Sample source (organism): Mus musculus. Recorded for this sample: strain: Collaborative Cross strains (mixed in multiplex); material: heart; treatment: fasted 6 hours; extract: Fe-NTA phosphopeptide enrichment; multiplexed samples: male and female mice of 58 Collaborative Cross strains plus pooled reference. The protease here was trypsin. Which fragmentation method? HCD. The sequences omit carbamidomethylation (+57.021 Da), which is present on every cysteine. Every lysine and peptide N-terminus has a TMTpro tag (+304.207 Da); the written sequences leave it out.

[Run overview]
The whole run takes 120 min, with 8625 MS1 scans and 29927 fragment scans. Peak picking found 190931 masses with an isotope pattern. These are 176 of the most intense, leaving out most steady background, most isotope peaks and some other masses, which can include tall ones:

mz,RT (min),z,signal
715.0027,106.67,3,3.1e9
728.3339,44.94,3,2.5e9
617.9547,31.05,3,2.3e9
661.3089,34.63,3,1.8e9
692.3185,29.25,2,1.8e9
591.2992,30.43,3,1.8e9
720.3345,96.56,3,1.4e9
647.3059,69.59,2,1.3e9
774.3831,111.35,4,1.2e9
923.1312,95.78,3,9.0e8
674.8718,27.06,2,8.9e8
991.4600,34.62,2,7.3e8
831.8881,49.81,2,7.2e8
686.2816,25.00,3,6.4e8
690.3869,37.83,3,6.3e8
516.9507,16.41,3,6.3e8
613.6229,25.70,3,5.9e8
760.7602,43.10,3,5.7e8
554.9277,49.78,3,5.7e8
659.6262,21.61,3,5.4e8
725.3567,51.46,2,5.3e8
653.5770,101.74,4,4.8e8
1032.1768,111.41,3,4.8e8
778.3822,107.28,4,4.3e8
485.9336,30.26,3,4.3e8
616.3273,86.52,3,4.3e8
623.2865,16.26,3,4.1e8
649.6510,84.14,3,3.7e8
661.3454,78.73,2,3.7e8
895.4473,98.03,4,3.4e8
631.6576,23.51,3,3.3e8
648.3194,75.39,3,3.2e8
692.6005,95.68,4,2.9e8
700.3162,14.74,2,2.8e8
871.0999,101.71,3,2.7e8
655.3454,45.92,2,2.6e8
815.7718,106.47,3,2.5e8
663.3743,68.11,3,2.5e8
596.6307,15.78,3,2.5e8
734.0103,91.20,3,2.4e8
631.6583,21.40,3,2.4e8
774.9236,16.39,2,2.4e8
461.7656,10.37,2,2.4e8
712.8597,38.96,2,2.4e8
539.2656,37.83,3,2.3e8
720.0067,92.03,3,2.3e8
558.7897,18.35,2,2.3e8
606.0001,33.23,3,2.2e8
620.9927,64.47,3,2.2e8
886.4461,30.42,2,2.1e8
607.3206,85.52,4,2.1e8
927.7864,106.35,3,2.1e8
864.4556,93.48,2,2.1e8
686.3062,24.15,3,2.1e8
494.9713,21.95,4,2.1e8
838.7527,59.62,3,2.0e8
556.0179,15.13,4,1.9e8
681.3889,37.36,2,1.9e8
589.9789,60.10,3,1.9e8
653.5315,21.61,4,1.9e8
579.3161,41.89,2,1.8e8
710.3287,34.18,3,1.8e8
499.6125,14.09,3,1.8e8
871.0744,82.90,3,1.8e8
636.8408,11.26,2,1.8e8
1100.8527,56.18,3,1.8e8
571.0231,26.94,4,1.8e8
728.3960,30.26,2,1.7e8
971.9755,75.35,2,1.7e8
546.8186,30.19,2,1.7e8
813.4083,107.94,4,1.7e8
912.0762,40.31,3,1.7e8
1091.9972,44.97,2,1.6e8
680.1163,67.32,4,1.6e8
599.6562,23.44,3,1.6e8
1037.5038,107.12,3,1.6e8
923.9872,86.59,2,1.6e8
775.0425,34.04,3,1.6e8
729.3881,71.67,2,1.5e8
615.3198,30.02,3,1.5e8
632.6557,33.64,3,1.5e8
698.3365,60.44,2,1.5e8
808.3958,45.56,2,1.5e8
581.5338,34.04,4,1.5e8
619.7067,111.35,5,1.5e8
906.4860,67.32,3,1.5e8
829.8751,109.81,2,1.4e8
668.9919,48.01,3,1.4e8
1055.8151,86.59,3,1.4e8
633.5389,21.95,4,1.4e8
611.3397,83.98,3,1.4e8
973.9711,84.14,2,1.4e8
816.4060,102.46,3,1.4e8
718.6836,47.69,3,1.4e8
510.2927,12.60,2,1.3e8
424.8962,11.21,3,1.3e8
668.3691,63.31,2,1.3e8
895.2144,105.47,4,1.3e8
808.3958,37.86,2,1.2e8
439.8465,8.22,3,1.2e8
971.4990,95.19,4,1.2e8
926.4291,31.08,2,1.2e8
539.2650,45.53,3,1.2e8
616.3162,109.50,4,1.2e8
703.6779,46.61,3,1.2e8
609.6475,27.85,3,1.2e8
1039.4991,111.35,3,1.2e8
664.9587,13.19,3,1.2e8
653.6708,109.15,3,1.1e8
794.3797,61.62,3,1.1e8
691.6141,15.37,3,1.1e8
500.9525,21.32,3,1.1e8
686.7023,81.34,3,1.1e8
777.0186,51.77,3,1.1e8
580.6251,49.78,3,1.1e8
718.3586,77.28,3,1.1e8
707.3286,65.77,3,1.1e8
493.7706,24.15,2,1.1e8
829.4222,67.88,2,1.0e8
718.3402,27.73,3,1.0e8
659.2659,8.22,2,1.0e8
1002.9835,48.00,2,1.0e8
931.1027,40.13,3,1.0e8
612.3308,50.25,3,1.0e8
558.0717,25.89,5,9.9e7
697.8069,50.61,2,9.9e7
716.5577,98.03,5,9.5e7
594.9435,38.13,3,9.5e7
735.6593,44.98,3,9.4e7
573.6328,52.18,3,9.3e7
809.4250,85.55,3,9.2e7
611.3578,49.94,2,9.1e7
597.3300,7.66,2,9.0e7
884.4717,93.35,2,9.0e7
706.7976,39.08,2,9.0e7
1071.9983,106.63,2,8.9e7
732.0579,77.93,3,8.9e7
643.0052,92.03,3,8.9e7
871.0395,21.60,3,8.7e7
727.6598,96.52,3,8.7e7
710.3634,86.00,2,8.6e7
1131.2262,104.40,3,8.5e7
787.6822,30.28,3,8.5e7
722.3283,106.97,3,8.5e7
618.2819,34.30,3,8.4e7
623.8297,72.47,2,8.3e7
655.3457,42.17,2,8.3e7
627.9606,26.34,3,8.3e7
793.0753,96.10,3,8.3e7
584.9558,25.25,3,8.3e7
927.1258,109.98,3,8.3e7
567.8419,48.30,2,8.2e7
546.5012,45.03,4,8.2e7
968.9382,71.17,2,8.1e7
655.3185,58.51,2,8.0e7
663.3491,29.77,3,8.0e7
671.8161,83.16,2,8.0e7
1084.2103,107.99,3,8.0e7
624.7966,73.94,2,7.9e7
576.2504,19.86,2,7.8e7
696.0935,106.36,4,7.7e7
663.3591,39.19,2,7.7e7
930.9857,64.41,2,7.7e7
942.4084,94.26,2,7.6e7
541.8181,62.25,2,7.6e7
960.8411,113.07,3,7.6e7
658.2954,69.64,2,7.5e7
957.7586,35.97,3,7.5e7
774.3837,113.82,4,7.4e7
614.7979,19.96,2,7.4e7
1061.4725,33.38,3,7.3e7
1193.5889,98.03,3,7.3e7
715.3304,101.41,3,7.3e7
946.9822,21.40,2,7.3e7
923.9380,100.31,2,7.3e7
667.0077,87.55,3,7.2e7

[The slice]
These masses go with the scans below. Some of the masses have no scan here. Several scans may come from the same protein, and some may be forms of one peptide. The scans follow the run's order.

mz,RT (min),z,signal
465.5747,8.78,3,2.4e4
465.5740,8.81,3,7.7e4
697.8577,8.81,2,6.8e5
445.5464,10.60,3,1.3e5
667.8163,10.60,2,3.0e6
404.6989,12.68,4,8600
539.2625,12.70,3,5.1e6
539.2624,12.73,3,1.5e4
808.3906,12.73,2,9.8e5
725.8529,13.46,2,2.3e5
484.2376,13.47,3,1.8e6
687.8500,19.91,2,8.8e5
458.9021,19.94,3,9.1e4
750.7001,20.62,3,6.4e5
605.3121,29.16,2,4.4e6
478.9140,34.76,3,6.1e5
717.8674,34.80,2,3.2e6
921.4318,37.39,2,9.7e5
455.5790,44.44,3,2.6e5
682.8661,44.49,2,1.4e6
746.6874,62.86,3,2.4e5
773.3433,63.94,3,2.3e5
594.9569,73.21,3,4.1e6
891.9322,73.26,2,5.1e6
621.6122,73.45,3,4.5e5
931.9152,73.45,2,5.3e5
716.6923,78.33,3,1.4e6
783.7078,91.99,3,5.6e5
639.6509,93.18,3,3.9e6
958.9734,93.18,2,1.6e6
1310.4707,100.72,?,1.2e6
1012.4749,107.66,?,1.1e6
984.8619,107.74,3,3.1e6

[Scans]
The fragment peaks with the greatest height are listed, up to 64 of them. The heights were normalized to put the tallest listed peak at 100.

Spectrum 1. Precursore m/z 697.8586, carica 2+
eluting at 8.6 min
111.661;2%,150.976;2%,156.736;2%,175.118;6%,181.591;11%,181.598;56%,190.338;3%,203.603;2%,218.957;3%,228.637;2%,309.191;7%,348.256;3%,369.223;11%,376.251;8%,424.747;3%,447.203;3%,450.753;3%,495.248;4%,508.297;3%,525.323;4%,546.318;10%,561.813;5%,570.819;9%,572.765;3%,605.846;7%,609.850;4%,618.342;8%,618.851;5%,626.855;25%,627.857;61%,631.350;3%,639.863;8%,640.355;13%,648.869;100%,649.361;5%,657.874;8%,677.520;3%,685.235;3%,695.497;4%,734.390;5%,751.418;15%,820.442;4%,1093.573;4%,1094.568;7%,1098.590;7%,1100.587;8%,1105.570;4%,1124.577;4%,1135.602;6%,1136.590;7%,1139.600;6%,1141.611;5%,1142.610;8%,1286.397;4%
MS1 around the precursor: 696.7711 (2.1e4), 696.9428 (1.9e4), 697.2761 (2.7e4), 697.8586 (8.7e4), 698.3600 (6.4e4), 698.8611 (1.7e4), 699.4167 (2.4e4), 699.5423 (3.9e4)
Annotated peaks:
175.118,y1
369.223,y3
525.323,y4
751.418,y6
376.251,b1
508.297,y4-17
734.390,y6-17
820.442,y7-98
546.318,b3-98
561.813,b8-98^2
348.256,a1
648.869,parent-98^2
Sequences that fit:
  ATS(+79.97)PERPPR, probability 95%
From: Unconventional myosin-XVIIIa (Myo18a, A0A4Y5WWJ7)

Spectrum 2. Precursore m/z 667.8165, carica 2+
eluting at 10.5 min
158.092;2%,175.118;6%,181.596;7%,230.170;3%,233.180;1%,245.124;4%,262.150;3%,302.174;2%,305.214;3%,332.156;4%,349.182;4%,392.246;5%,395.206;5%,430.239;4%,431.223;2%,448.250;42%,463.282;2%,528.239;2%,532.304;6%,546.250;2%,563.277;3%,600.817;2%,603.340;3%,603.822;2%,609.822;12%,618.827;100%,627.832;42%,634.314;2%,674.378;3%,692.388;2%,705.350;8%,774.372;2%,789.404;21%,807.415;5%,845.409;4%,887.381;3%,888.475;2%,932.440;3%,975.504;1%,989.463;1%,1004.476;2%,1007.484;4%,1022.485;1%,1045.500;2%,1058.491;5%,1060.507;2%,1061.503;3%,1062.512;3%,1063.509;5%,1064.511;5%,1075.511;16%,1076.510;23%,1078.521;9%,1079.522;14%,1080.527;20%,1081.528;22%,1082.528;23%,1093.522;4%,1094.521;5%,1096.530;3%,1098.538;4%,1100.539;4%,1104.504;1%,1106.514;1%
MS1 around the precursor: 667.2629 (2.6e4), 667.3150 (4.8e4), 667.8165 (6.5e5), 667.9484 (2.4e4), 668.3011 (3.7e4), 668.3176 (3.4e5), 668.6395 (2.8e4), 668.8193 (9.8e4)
Annotated peaks:
175.118,y1
262.150,y2
349.182,y3
448.250,y4
563.277,y5
634.314,y6
705.350,y7
392.246,b1
463.282,b2
887.381,b6
158.092,y1-17
245.124,y2-17
332.156,y3-17
430.239,y4-18
431.223,y4-17
546.250,y5-17
774.372,y8-98
845.409,y9-98
532.304,b3-98
603.340,b4-98
674.378,b5-98
789.404,b6-98
888.475,b7-98
975.504,b8-98
618.827,parent-98^2
305.214,cleaved tag
Sequences that fit:
  SAS(+79.97)AADVSSR, probability 99%
From: Unconventional myosin-XVIIIa (Myo18a, A0A4Y5WWJ7)

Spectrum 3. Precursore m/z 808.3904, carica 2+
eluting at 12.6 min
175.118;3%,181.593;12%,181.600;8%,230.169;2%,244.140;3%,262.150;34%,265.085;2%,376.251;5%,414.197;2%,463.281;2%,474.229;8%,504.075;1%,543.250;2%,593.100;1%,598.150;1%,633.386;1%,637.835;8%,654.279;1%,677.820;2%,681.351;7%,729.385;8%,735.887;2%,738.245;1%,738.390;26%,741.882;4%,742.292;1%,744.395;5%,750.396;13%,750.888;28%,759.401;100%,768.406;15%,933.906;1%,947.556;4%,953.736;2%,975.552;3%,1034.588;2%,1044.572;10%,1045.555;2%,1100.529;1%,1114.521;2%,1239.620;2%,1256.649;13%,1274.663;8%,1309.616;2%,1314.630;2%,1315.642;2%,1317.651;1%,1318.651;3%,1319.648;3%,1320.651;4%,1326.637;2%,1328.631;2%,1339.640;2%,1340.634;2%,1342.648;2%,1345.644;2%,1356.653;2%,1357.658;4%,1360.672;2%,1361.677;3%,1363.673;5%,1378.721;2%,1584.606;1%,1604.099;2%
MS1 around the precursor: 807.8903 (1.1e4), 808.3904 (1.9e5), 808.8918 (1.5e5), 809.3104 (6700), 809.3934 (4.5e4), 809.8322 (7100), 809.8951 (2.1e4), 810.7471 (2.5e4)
Annotated peaks:
175.118,y1
262.150,y2
474.229,y4
376.251,b1
463.281,b2
633.386,b4
975.552,b7
677.820,b10^2
244.140,y2-18
543.250,y5-98
1044.572,b8-98
1256.649,b10-98
947.556,a7
759.401,parent-98^2
Sequences that fit:
  ASGLGRES(+79.97)PDSR, probability 98%
From: Unconventional myosin-XVIIIa (Myo18a, A0A4Y5WWJ7)

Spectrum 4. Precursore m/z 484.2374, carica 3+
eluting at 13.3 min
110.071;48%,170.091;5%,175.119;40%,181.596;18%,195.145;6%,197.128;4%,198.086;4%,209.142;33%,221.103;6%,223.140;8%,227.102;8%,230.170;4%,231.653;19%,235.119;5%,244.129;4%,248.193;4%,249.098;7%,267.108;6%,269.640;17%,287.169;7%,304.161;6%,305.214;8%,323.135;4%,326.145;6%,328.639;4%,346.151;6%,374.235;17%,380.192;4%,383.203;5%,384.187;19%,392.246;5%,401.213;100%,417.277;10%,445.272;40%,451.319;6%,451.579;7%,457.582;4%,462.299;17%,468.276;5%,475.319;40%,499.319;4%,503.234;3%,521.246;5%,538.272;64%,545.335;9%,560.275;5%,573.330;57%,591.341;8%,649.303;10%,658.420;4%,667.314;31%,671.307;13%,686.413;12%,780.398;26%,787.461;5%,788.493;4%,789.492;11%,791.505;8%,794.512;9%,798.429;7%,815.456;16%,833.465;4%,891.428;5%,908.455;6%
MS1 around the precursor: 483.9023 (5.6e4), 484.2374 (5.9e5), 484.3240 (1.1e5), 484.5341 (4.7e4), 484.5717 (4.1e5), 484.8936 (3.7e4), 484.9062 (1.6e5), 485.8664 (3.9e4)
Annotated peaks:
175.119,y1
304.161,y2
401.213,y3
538.272,y4
269.640,y4^2
667.314,y5
780.398,y6
908.455,y7
671.307,b3
383.203,y3-18
384.187,y3-17
521.246,y4-17
649.303,y5-18
891.428,y7-17
445.272,b2-98
573.330,b3-98
686.413,b4-98
815.456,b5-98
451.579,parent-98^3
227.102,PE internal
235.119,HP internal
249.098,EH-18 internal
267.108,EH internal
380.192,LEH internal
110.071,imm H
305.214,cleaved tag
Sequences that fit:
  S(+79.97)AQLEHPER, probability 99%
From: Unconventional myosin-XVIIIa (Myo18a, A0A4Y5WWJ7)

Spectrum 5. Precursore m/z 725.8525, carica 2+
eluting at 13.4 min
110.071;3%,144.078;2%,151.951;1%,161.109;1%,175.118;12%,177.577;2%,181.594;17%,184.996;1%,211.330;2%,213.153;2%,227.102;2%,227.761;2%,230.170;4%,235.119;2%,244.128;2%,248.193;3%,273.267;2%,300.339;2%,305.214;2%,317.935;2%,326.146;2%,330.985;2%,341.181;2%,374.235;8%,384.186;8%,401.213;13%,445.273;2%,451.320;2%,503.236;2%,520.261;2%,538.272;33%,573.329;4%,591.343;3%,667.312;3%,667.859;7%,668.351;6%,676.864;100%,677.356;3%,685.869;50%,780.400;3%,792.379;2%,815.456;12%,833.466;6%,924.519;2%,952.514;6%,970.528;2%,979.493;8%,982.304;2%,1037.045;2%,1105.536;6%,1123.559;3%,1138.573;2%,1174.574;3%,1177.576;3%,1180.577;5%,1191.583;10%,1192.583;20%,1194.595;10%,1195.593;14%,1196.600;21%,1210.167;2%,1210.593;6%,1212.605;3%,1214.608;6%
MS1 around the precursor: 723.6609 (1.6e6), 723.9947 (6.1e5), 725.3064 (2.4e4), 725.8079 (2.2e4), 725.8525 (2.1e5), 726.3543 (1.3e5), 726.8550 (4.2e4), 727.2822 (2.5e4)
Same neutral mass as scan 4, in a different charge state and at about the same time. The peaks in common include that scan's y1, y3, y4, y5 and y6.
Annotated peaks:
175.118,y1
401.213,y3
538.272,y4
667.312,y5
780.400,y6
979.493,y8
384.186,y3-17
520.261,y4-18
445.273,b2-98
573.329,b3-98
815.456,b5-98
952.514,b6-98
676.864,parent-98^2
227.102,PE internal
235.119,HP internal
110.071,imm H
305.214,cleaved tag
Sequences that fit:
  S(+79.97)AQLEHPER, probability 99%
From: Unconventional myosin-XVIIIa (Myo18a, A0A4Y5WWJ7)

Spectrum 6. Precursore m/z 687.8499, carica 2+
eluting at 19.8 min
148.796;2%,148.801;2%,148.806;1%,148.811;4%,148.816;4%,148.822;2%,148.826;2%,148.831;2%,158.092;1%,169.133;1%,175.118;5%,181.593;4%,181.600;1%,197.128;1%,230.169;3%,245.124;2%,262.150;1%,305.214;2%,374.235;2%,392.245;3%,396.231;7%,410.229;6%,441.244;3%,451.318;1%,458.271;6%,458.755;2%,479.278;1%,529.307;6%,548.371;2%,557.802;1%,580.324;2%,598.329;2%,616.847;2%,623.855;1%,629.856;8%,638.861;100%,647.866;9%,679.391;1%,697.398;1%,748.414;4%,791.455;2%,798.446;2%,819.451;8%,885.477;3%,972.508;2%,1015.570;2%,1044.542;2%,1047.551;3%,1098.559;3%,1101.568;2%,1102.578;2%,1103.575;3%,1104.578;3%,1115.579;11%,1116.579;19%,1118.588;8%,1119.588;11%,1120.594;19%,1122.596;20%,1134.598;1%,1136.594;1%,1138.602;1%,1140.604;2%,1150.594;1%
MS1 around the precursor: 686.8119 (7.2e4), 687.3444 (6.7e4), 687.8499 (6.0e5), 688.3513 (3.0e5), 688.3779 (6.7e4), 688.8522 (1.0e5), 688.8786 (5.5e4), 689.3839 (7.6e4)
Annotated peaks:
175.118,y1
262.150,y2
458.271,y4
529.307,y5
392.245,b1
479.278,b2
580.324,b3
679.391,b4
158.092,y1-17
245.124,y2-17
441.244,y4-17
598.329,y6-98
697.398,y7-98
798.446,y8-98
885.477,y9-98
748.414,b5-98
819.451,b6-98
1015.570,b8-98
638.861,parent-98^2
169.133,PV-28 internal
197.128,PV internal
305.214,cleaved tag
Sequences that fit:
  SSTVS(+79.97)APVSR, probability 99%
From: Unconventional myosin-XVIIIa (Myo18a, A0A4Y5WWJ7)

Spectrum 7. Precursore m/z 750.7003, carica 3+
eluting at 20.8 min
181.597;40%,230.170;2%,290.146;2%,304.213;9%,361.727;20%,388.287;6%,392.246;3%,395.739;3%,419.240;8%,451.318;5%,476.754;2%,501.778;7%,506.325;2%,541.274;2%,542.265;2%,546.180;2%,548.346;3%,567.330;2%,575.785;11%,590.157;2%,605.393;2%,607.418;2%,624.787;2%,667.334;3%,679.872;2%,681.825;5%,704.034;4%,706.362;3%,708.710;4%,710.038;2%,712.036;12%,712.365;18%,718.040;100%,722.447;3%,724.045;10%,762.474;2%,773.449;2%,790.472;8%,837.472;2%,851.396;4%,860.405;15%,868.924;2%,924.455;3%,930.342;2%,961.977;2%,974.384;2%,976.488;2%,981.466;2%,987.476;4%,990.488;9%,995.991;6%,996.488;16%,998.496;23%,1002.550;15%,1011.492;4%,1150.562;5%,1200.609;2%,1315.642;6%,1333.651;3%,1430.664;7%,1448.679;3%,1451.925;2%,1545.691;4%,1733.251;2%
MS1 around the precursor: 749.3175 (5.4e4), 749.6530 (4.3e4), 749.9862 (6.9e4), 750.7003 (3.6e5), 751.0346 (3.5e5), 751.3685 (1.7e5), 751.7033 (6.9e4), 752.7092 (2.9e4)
Annotated peaks:
451.318,y1
607.418,y2
304.213,y2^2
722.447,y3
361.727,y3^2
837.472,y4
419.240,y4^2
476.754,y5^2
541.274,y6^2
392.246,b1
548.346,b2
790.472,b4
395.739,b4^2
1002.550,b6
501.778,b6^2
1150.562,y7-98
575.785,y7-98^2
681.825,y9-98^2
773.449,b4-17
1200.609,b8-98
1315.642,b9-98
1430.664,b10-98
1545.691,b11-98
851.396,b12-98^2
762.474,a4
718.040,parent-98^3
Sequences that fit:
  SRLEPDS(+79.97)EDDDRK, probability 99%
From: Unconventional myosin-XVIIIa (Myo18a, A0A4Y5WWJ7)

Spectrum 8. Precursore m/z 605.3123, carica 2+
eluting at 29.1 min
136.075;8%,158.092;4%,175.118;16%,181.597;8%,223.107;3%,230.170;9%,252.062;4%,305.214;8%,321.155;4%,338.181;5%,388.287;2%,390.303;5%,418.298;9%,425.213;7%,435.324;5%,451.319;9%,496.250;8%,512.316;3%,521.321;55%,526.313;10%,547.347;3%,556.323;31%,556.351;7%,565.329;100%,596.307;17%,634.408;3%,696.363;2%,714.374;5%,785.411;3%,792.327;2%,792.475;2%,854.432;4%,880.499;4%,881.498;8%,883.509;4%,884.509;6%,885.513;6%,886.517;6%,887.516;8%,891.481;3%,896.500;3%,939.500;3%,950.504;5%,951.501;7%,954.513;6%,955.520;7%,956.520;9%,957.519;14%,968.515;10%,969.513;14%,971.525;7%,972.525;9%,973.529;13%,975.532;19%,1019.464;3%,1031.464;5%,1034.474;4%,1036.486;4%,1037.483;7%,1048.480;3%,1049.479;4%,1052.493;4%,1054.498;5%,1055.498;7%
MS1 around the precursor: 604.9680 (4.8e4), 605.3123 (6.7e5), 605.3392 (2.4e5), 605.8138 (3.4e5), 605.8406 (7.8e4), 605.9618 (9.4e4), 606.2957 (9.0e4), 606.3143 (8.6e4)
Annotated peaks:
175.118,y1
338.181,y2
425.213,y3
792.327,y6
418.298,b1
785.411,b4
158.092,y1-17
321.155,y2-17
854.432,b5-18
390.303,a1
556.323,parent-98^2
596.307,parent-18^2
136.075,imm Y
305.214,cleaved tag
Sequences that fit:
  LS(+79.97)SLSYR, probability 30%
  LSS(+79.97)LSYR, probability 20%
The peaks do not settle the modification site.
From: Unconventional myosin-XVIIIa (Myo18a, A0A4Y5WWJ7), if the peptide is right

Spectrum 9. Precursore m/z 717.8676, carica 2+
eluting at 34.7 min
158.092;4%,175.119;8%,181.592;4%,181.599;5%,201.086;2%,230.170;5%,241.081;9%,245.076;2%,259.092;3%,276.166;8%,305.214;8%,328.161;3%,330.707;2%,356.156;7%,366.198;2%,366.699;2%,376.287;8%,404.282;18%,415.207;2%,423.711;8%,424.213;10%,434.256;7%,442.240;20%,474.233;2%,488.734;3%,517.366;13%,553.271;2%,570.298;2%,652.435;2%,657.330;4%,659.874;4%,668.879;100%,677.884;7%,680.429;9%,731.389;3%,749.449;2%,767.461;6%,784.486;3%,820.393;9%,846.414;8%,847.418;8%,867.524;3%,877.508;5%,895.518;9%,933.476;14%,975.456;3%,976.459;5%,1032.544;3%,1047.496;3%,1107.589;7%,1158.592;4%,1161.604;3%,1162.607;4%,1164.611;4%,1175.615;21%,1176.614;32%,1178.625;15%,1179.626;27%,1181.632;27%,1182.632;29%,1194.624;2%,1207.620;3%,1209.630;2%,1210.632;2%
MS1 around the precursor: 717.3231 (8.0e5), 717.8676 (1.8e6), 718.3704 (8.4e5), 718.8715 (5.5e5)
Annotated peaks:
175.119,y1
276.166,y2
404.282,b1
517.366,b2
680.429,b3
767.461,b4
895.518,b5
158.092,y1-17
442.240,y4-98
570.298,y5-98
657.330,y6-98
820.393,y7-98
933.476,y8-98
749.449,b4-18
877.508,b5-18
376.287,a1
652.435,a3
867.524,a5
668.879,parent-98^2
305.214,cleaved tag
Sequences that fit:
  VIYSQPS(+79.97)TR, probability 98%
From: Junctional adhesion molecule A (F11r, O88792)

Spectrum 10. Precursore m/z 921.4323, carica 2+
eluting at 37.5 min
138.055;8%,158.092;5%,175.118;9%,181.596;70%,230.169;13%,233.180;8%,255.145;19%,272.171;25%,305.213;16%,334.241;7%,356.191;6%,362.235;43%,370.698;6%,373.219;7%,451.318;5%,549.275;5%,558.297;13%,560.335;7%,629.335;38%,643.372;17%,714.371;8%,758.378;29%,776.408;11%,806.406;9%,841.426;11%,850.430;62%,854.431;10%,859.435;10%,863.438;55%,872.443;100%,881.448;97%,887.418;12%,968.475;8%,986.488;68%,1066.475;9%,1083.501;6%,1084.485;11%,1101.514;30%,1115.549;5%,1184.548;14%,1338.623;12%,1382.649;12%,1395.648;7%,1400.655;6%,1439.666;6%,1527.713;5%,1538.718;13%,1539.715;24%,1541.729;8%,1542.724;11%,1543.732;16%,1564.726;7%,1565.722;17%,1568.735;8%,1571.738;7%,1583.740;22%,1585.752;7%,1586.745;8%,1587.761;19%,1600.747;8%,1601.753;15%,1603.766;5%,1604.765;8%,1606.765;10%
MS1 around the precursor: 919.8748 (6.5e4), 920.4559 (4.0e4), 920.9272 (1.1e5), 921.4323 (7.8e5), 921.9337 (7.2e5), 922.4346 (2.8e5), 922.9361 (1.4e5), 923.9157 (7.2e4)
Annotated peaks:
175.118,y1
272.171,y2
373.219,y3
558.297,y5
629.335,y6
758.378,y7
887.418,y8
986.488,y9
1101.514,y10
362.235,b1
560.335,b3
1084.485,b7
158.092,y1-17
255.145,y2-17
356.191,y3-17
968.475,y9-18
1083.501,y10-18
1184.548,y11-98
1382.649,y13-98
643.372,b4-98
1066.475,b7-18
1115.549,b8-98
334.241,a1
872.443,parent-98^2
305.213,cleaved tag
Sequences that fit:
  GPTT(+79.97)DVEEAGQTPR, probability 99%
From: Unconventional myosin-XVIIIa (Myo18a, A0A4Y5WWJ7)

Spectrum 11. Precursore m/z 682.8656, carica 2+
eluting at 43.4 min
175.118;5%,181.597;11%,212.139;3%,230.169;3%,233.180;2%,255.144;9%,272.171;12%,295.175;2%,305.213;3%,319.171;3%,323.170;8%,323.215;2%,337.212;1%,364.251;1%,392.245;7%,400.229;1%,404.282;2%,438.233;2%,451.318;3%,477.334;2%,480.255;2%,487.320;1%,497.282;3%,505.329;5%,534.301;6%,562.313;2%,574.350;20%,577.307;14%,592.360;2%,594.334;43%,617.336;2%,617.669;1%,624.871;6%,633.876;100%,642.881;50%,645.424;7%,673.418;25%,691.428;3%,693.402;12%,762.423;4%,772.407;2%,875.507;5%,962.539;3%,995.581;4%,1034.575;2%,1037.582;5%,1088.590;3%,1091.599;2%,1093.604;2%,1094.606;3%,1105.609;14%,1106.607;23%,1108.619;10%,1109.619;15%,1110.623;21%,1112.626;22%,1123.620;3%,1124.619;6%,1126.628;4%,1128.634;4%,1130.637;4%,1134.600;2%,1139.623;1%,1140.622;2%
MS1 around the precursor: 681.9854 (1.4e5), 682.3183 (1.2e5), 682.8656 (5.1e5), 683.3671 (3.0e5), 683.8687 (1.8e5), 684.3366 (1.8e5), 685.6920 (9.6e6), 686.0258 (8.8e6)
Annotated peaks:
175.118,y1
272.171,y2
400.229,y3
497.282,y4
594.334,y5
693.402,y6
392.245,b1
505.329,b2
255.144,y2-17
480.255,y4-17
577.307,y5-17
762.423,y7-98
875.507,y8-98
487.320,b2-18
574.350,b3-98
673.418,b4-98
995.581,b7-98
364.251,a1
477.334,a2
633.876,parent-98^2
323.170,PPQ internal
305.213,cleaved tag
Sequences that fit:
  SLS(+79.97)VPPQPR, probability 99%
From: Unconventional myosin-XVIIIa (Myo18a, A0A4Y5WWJ7)

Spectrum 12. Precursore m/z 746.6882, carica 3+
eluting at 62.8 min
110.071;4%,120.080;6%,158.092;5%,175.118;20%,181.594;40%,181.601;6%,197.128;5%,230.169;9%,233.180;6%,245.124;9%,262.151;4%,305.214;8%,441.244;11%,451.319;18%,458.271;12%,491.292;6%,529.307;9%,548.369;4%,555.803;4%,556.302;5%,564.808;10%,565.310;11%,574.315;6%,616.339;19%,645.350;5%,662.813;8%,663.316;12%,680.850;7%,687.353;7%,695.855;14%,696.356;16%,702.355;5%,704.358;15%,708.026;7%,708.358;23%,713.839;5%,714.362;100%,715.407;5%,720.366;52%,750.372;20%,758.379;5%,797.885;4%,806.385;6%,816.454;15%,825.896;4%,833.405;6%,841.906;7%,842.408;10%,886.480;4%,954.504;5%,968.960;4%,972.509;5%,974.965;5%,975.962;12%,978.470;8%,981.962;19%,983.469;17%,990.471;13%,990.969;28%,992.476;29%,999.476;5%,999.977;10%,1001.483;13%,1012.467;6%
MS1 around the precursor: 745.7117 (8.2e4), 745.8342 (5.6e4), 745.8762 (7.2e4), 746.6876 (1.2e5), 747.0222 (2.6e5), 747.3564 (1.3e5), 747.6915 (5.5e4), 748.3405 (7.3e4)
Relative to scan 6, the neutral mass is about 863.36 Da heavier. The peaks in common include that scan's y1, y2, y4 and y5.
Annotated peaks:
175.118,y1
262.151,y2
458.271,y4
529.307,y5
616.339,y6
715.407,y7
816.454,y8
491.292,b1
750.372,b4
1012.467,b6
158.092,y1-17
245.124,y2-17
441.244,y4-17
972.509,y10-98
564.808,y11-98^2
695.855,y13-98^2
662.813,b9-98^2
806.385,b12-98^2
841.906,b13-98^2
120.080,imm F
305.214,cleaved tag
565.310,y11-98^2+i
663.316,b9-98^2+i
696.356,y13-98^2+i
842.408,b13-98^2+i
Sequences that fit:
  WGSDFDRSS(+79.97)TVSAPVSR, probability 70%
  WGSDFDRS(+79.97)STVSAPVSR, probability 30%
The peaks do not settle the modification site.
From: Unconventional myosin-XVIIIa (Myo18a, A0A4Y5WWJ7)

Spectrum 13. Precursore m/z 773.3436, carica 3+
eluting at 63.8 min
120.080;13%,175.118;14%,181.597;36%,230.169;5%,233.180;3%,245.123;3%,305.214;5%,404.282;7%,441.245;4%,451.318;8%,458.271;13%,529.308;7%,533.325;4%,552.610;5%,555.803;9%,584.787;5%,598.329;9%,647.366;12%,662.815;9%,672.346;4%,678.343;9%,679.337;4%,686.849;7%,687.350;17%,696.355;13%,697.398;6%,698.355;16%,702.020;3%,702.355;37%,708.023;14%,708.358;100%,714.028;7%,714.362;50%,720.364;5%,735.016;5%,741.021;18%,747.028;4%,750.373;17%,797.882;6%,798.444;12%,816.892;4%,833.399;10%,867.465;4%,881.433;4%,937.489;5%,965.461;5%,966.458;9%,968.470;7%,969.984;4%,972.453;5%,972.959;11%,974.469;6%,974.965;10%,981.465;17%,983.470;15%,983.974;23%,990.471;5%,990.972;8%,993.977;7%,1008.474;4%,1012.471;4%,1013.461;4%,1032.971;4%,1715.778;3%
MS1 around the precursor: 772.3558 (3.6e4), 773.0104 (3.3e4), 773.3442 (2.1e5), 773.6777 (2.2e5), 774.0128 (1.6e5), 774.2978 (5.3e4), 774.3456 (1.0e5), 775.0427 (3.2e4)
Against scan 6, the neutral mass is about 943.32 Da heavier. Shared peaks include that scan's y1, y4 and y5.
Annotated peaks:
175.118,y1
458.271,y4
529.308,y5
750.373,b4
1012.471,b6
584.787,b7^2
245.123,y2-17
441.245,y4-17
598.329,y6-98
697.398,y7-98
798.444,y8-98
662.815,b9-98^2
120.080,imm F
305.214,cleaved tag
Sequences that fit:
  WGSDFDRSS(+79.97)TVS(+79.97)APVSR, probability 70%
  WGSDFDRS(+79.97)STVS(+79.97)APVSR, probability 30%
The peaks do not settle the modification site.
From: Unconventional myosin-XVIIIa (Myo18a, A0A4Y5WWJ7)

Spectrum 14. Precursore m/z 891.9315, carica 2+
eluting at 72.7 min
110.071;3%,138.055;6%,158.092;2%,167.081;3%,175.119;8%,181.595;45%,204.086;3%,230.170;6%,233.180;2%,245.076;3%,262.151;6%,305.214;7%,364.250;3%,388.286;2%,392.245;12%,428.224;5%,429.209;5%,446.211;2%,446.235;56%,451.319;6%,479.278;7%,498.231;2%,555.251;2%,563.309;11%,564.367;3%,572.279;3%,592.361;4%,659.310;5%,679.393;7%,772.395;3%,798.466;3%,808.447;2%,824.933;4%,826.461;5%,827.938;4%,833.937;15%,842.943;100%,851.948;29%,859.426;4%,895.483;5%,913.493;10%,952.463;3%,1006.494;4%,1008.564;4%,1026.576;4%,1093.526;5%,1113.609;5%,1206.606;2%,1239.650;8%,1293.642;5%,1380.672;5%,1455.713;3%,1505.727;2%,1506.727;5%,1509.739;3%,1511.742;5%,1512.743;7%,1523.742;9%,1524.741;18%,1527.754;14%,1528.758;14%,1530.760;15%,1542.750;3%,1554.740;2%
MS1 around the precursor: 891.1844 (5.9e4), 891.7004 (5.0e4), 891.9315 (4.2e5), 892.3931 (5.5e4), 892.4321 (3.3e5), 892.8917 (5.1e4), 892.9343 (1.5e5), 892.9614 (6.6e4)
Annotated peaks:
175.119,y1
262.151,y2
446.235,y4
392.245,b1
479.278,b2
592.361,b3
679.393,b4
826.461,b5
913.493,b6
1026.576,b7
1113.609,b8
158.092,y1-17
428.224,y4-18
429.209,y4-17
572.279,y6-98
659.310,y7-98
772.395,y8-98
859.426,y9-98
1006.494,y10-98
1093.526,y11-98
1206.606,y12-98
1293.642,y13-98
808.447,b5-18
895.483,b6-18
1008.564,b7-18
1239.650,b10-98
364.250,a1
564.367,a3
798.466,a5
842.943,parent-98^2
305.214,cleaved tag
Sequences that fit:
  SSLSFSLSGS(+79.97)PSSR, probability 99%
From: Unconventional myosin-XVIIIa (Myo18a, A0A4Y5WWJ7)

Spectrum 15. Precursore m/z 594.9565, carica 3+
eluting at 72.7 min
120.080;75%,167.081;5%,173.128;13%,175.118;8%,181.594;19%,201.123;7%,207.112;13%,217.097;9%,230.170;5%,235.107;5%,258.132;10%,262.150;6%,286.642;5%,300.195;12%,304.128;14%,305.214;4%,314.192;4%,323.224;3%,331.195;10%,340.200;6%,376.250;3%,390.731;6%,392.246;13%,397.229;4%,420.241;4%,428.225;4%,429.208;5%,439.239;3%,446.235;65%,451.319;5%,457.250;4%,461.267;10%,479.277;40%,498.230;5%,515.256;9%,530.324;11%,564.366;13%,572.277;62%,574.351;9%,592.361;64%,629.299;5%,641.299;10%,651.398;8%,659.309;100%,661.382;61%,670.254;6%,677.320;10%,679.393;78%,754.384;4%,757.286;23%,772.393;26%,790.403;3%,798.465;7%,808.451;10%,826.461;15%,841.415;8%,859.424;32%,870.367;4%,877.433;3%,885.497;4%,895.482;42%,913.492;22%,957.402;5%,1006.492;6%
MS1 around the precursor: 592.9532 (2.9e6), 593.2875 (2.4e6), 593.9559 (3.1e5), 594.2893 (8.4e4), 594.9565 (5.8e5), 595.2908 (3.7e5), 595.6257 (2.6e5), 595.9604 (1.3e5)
Same neutral mass as scan 14, at another charge and at about the same time. The peaks in common include that scan's b2, b3, b4, b5, b6, y1, y2 and y4.
Annotated peaks:
175.118,y1
262.150,y2
446.235,y4
670.254,y6
757.286,y7
870.367,y8
957.402,y9
392.246,b1
479.277,b2
592.361,b3
679.393,b4
826.461,b5
913.492,b6
428.225,y4-18
429.208,y4-17
515.256,y5-98
258.132,y5-98^2
572.277,y6-98
286.642,y6-98^2
659.309,y7-98
772.393,y8-98
859.424,y9-98
1006.492,y10-98
461.267,b2-18
574.351,b3-18
661.382,b4-18
808.451,b5-18
895.482,b6-18
564.366,a3
651.398,a4
798.465,a5
885.497,a6
173.128,SL-28 internal
201.123,SL internal
207.112,SF-28 internal
217.097,SF-18 internal
235.107,SF internal
120.080,imm F
305.214,cleaved tag
Sequences that fit:
  SSLSFSLSGS(+79.97)PSSR, probability 99%
From: Unconventional myosin-XVIIIa (Myo18a, A0A4Y5WWJ7)

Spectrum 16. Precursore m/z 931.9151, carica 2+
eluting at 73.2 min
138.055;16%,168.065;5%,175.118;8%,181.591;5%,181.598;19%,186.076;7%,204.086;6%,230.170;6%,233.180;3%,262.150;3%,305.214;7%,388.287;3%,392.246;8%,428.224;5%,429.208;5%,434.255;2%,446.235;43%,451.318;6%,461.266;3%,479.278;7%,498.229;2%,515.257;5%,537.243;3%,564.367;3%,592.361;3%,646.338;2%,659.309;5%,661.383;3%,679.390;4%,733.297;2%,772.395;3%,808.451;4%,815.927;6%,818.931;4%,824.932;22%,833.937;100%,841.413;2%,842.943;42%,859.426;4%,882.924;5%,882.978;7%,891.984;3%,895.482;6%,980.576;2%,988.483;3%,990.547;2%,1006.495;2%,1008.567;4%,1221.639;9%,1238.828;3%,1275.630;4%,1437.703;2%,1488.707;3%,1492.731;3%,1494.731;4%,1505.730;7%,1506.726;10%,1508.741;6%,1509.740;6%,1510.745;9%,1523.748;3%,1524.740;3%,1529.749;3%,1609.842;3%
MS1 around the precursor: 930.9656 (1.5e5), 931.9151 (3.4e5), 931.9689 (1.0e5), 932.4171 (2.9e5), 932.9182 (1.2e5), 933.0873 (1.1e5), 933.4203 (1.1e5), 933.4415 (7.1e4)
Relative to scan 14, this peptide measures about 79.97 Da heavier. Recurring here: that scan's b1, b2, b3, y1, y2 and y4.
Annotated peaks:
175.118,y1
262.150,y2
446.235,y4
392.246,b1
479.278,b2
592.361,b3
428.224,y4-18
429.208,y4-17
515.257,y5-98
659.309,y7-98
772.395,y8-98
859.426,y9-98
1006.495,y10-98
461.266,b2-18
661.383,b4-98
808.451,b5-98
895.482,b6-98
1008.567,b7-98
564.367,a3
882.924,parent-98^2
305.214,cleaved tag
Sequences that fit:
  SSLS(+79.97)FSLSGS(+79.97)PSSR, probability 95%
From: Unconventional myosin-XVIIIa (Myo18a, A0A4Y5WWJ7)

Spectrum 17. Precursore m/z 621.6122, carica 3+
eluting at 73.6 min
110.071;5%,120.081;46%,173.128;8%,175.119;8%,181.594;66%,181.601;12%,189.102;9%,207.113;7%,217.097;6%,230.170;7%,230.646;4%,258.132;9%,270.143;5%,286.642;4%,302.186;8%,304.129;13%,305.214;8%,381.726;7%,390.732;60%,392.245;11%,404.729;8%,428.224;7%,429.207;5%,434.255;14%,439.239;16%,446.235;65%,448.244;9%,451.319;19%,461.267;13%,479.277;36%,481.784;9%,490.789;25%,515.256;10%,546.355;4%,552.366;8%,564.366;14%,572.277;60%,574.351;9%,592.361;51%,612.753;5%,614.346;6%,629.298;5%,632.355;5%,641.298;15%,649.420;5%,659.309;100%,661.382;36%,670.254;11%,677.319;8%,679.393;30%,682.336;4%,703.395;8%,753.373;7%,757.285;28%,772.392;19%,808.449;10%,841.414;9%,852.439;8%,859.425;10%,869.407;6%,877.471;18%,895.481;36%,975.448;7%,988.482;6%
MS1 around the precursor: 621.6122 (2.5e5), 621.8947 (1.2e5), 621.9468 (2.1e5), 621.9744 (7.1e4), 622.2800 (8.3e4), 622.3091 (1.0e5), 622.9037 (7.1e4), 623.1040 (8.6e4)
Same neutral mass as scan 16, in a different charge state and at about the same time. Recurring here: that scan's b1, b2, b3, y1 and y4.
Annotated peaks:
175.119,y1
446.235,y4
670.254,y6
757.285,y7
392.245,b1
479.277,b2
592.361,b3
428.224,y4-18
429.207,y4-17
515.256,y5-98
258.132,y5-98^2
572.277,y6-98
286.642,y6-98^2
659.309,y7-98
772.392,y8-98
859.425,y9-98
461.267,b2-18
574.351,b3-18
661.382,b4-98
808.449,b5-98
895.481,b6-98
975.448,b6-18
564.366,a3
120.081,imm F
305.214,cleaved tag
Sequences that fit:
  SSLS(+79.97)FSLSGS(+79.97)PSSR, probability 75%
  SSLSFS(+79.97)LSGS(+79.97)PSSR, probability 20%
The peaks do not settle the modification site.
From: Unconventional myosin-XVIIIa (Myo18a, A0A4Y5WWJ7)

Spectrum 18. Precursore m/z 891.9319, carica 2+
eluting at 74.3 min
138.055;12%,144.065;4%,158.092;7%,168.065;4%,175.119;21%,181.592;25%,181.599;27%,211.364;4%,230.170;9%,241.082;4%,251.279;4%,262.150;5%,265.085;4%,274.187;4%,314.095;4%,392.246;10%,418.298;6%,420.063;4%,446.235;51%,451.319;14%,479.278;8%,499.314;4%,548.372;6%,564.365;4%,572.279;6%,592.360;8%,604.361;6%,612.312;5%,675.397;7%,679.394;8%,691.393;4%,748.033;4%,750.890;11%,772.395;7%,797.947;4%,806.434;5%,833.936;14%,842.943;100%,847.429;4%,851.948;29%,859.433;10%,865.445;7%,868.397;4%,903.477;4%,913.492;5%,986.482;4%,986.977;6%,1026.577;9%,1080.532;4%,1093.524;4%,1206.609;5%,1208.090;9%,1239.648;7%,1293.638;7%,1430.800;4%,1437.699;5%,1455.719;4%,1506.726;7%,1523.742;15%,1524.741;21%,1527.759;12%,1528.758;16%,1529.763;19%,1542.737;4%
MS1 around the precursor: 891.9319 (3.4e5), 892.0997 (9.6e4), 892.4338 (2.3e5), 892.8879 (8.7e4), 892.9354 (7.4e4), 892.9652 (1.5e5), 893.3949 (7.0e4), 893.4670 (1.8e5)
The same precursor as scan 14, but 2 min later. Recurring here: scan 14's b2, b3, b4, b6, b7, y1, y2 and y4.
Annotated peaks:
175.119,y1
262.150,y2
446.235,y4
392.246,b1
479.278,b2
592.360,b3
679.394,b4
913.492,b6
1026.577,b7
158.092,y1-17
572.279,y6-98
772.395,y8-98
1093.524,y11-98
1206.609,y12-98
1293.638,y13-98
1239.648,b10-98
564.365,a3
842.943,parent-98^2
Sequences that fit:
  SSLSFSLSGS(+79.97)PSSR, probability 98%
From: Unconventional myosin-XVIIIa (Myo18a, A0A4Y5WWJ7)

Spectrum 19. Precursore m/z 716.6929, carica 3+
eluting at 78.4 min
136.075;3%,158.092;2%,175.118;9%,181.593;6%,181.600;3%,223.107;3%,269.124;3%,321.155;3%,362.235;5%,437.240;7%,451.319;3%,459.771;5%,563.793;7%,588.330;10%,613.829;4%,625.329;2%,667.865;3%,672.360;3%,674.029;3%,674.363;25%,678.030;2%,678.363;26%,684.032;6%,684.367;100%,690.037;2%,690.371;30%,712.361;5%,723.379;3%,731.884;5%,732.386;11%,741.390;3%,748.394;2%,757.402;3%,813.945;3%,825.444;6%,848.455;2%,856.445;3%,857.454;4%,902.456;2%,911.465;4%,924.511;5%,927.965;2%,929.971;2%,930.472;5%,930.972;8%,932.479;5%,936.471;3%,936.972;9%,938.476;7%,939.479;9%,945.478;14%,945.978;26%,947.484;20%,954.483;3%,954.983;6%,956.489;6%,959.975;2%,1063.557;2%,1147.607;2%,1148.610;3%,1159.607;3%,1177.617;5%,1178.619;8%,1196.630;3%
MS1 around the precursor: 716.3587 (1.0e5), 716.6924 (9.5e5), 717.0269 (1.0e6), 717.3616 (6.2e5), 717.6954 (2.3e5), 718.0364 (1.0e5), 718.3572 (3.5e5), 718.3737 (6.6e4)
Annotated peaks:
175.118,y1
625.329,y5
712.361,y6
825.444,y7
924.511,y8
362.235,b1
588.330,b3
437.240,b5^2
158.092,y1-17
321.155,y2-17
1177.617,y11-98
731.884,y13-98^2
856.445,b5-17
563.793,b8-98^2
684.032,parent-98^3
136.075,imm Y
1178.619,y11-98+i
Sequences that fit:
  GPEERPSS(+79.97)VLSSLSYR, probability 70%
  GPEERPS(+79.97)SVLSSLSYR, probability 30%
The peaks do not settle the modification site.
From: Unconventional myosin-XVIIIa (Myo18a, A0A4Y5WWJ7)

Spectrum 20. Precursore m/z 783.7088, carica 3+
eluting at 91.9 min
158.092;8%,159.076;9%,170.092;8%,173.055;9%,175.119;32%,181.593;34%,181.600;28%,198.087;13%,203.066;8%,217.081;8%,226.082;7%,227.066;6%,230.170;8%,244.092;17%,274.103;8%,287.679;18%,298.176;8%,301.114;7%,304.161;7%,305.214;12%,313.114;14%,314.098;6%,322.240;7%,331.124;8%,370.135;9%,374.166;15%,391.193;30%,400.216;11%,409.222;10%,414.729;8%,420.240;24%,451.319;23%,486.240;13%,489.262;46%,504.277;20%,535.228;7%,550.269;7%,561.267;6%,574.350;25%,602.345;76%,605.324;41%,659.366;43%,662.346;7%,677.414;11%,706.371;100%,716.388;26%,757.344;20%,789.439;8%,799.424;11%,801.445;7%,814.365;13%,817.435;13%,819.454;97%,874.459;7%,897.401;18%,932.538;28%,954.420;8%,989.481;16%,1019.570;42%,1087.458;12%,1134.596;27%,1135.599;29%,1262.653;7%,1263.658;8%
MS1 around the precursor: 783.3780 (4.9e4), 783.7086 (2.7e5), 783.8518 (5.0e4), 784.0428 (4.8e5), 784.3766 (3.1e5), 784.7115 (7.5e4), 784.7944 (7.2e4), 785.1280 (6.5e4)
Annotated peaks:
175.119,y1
304.161,y2
391.193,y3
504.277,y4
605.324,y5
706.371,y6
819.454,y7
932.538,y8
1019.570,y9
1134.596,y10
1262.653,y11
420.240,b1
757.344,b4
814.365,b5
1087.458,b8
158.092,y1-17
374.166,y3-17
801.445,y7-18
489.262,b2-98
602.345,b3-98
659.366,b4-98
716.388,b5-98
817.435,b6-98
897.401,b6-18
874.459,b7-98
954.420,b7-18
989.481,b8-98
159.076,GT internal
173.055,GD internal
203.066,DS internal
217.081,SE internal
244.092,DQ internal
274.103,TGD internal
301.114,GDQ internal
313.114,QDS-18 internal
331.124,QDS internal
305.214,cleaved tag
1135.599,y10+i
1263.658,y11+i
Sequences that fit:
  DS(+79.97)IGGTGDQDSLLTTLSER, probability 99%
From: Unconventional myosin-XVIIIa (Myo18a, A0A4Y5WWJ7)

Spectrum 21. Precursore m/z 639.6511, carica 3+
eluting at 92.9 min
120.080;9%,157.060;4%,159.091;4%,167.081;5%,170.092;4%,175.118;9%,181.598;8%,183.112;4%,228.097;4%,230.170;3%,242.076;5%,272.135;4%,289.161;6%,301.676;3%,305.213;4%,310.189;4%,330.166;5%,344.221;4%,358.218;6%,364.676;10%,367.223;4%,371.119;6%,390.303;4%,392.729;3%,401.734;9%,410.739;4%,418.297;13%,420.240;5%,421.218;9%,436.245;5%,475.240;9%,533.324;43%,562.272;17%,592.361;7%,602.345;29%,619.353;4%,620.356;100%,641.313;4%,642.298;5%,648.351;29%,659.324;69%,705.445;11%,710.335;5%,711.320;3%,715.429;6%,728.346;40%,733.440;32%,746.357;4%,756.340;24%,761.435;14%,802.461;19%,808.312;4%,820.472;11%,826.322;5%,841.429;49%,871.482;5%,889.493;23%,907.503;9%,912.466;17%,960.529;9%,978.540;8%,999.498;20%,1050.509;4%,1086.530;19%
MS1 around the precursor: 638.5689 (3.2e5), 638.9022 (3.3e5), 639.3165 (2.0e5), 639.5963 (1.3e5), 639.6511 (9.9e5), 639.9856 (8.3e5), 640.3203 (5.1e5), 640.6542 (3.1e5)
Annotated peaks:
175.118,y1
289.161,y2
475.240,y3
562.272,y4
659.324,y5
330.166,y5^2
826.322,y6
418.297,b1
533.324,b2
620.356,b3
733.440,b4
820.472,b5
907.503,b6
978.540,b7
272.135,y2-17
641.313,y5-18
642.298,y5-17
728.346,y6-98
808.312,y6-18
364.676,y6-98^2
841.429,y7-98
421.218,y7-98^2
912.466,y8-98
999.498,y9-98
1086.530,y10-98
602.345,b3-18
715.429,b4-18
802.461,b5-18
889.493,b6-18
960.529,b7-18
390.303,a1
592.361,a3
705.445,a4
159.091,imm W
305.213,cleaved tag
Sequences that fit:
  LDSLSSAIS(+79.97)PSWNR, probability 99%
From: Unconventional myosin-XVIIIa (Myo18a, A0A4Y5WWJ7)

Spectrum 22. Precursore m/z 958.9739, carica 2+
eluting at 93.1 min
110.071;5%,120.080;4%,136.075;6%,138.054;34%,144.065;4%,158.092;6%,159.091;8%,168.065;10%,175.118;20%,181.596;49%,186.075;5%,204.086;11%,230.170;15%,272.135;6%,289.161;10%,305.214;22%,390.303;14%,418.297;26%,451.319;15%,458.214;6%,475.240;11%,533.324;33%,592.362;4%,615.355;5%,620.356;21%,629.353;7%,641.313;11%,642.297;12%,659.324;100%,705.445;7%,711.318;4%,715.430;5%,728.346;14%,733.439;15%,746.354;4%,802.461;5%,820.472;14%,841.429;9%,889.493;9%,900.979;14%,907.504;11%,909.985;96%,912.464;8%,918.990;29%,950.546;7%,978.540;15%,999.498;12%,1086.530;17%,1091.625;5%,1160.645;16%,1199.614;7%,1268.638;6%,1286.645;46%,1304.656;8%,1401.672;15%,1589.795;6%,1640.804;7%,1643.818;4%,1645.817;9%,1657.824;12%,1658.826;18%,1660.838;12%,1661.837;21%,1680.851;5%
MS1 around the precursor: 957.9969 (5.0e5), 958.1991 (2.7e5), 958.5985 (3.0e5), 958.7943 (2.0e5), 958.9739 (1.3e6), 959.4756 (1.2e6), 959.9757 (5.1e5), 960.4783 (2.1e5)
The same neutral mass as scan 21, in a different charge state and at about the same time. Shared peaks include scan 21's b4, b5, b6, b7, y1, y2, y3 and y5.
Annotated peaks:
175.118,y1
289.161,y2
475.240,y3
659.324,y5
418.297,b1
533.324,b2
620.356,b3
733.439,b4
820.472,b5
907.504,b6
978.540,b7
1091.625,b8
158.092,y1-17
272.135,y2-17
458.214,y3-17
641.313,y5-18
642.297,y5-17
728.346,y6-98
841.429,y7-98
912.464,y8-98
999.498,y9-98
1086.530,y10-98
1199.614,y11-98
1286.645,y12-98
1401.672,y13-98
715.430,b4-18
802.461,b5-18
889.493,b6-18
1160.645,b9-98
390.303,a1
592.362,a3
705.445,a4
950.546,a7
909.985,parent-98^2
159.091,imm W
305.214,cleaved tag
Sequences that fit:
  LDSLSSAIS(+79.97)PSWNR, probability 99%
From: Unconventional myosin-XVIIIa (Myo18a, A0A4Y5WWJ7)

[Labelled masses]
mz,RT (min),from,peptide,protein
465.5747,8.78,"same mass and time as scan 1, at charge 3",ATS(+79.97)PERPPR,Myo18a
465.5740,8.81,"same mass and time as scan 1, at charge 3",ATS(+79.97)PERPPR,Myo18a
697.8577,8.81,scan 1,ATS(+79.97)PERPPR,Myo18a
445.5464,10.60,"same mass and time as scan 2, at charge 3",SAS(+79.97)AADVSSR,Myo18a
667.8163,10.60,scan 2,SAS(+79.97)AADVSSR,Myo18a
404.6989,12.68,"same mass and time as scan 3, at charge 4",ASGLGRES(+79.97)PDSR,Myo18a
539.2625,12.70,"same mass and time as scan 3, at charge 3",ASGLGRES(+79.97)PDSR,Myo18a
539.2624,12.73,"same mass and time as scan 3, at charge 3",ASGLGRES(+79.97)PDSR,Myo18a
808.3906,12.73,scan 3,ASGLGRES(+79.97)PDSR,Myo18a
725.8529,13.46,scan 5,S(+79.97)AQLEHPER,Myo18a
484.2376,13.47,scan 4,S(+79.97)AQLEHPER,Myo18a
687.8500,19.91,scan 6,SSTVS(+79.97)APVSR,Myo18a
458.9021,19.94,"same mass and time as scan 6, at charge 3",SSTVS(+79.97)APVSR,Myo18a
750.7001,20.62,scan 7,SRLEPDS(+79.97)EDDDRK,Myo18a
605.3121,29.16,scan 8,LS(+79.97)SLSYR (only a guess),"Myo18a, if the peptide is right"
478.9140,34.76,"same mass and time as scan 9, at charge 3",VIYSQPS(+79.97)TR,F11r
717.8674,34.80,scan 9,VIYSQPS(+79.97)TR,F11r
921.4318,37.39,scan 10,GPTT(+79.97)DVEEAGQTPR,Myo18a
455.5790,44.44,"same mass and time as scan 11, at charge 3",SLS(+79.97)VPPQPR,Myo18a
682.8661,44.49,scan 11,SLS(+79.97)VPPQPR,Myo18a
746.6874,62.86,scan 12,WGSDFDRSS(+79.97)TVSAPVSR (site uncertain),Myo18a
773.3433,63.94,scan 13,WGSDFDRSS(+79.97)TVS(+79.97)APVSR (site uncertain),Myo18a
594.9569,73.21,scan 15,SSLSFSLSGS(+79.97)PSSR,Myo18a
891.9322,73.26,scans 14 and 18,SSLSFSLSGS(+79.97)PSSR,Myo18a
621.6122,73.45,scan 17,SSLS(+79.97)FSLSGS(+79.97)PSSR (site uncertain),Myo18a
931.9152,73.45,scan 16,SSLS(+79.97)FSLSGS(+79.97)PSSR,Myo18a
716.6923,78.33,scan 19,GPEERPSS(+79.97)VLSSLSYR (site uncertain),Myo18a
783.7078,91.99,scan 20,DS(+79.97)IGGTGDQDSLLTTLSER,Myo18a
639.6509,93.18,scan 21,LDSLSSAIS(+79.97)PSWNR,Myo18a
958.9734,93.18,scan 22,LDSLSSAIS(+79.97)PSWNR,Myo18a
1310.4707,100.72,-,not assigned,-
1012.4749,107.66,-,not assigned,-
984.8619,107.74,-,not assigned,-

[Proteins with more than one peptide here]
- Scans 1, 2, 3, 4, 5, 6, 7, 10, 11, 12, 13, 14, 15, 16, 17, 18, 19, 20, 21 and 22: 13 peptides of Unconventional myosin-XVIIIa (Myo18a, A0A4Y5WWJ7). These scans cover residues 1986-2001, 2008-2035, 2078-2094, 2109-2122, 2129-2154, 2188-2196, 2242-2254, 2261-2269, 2276-2285 and 2369-2382 of its 2409 residues. Scan 8 may belong here too.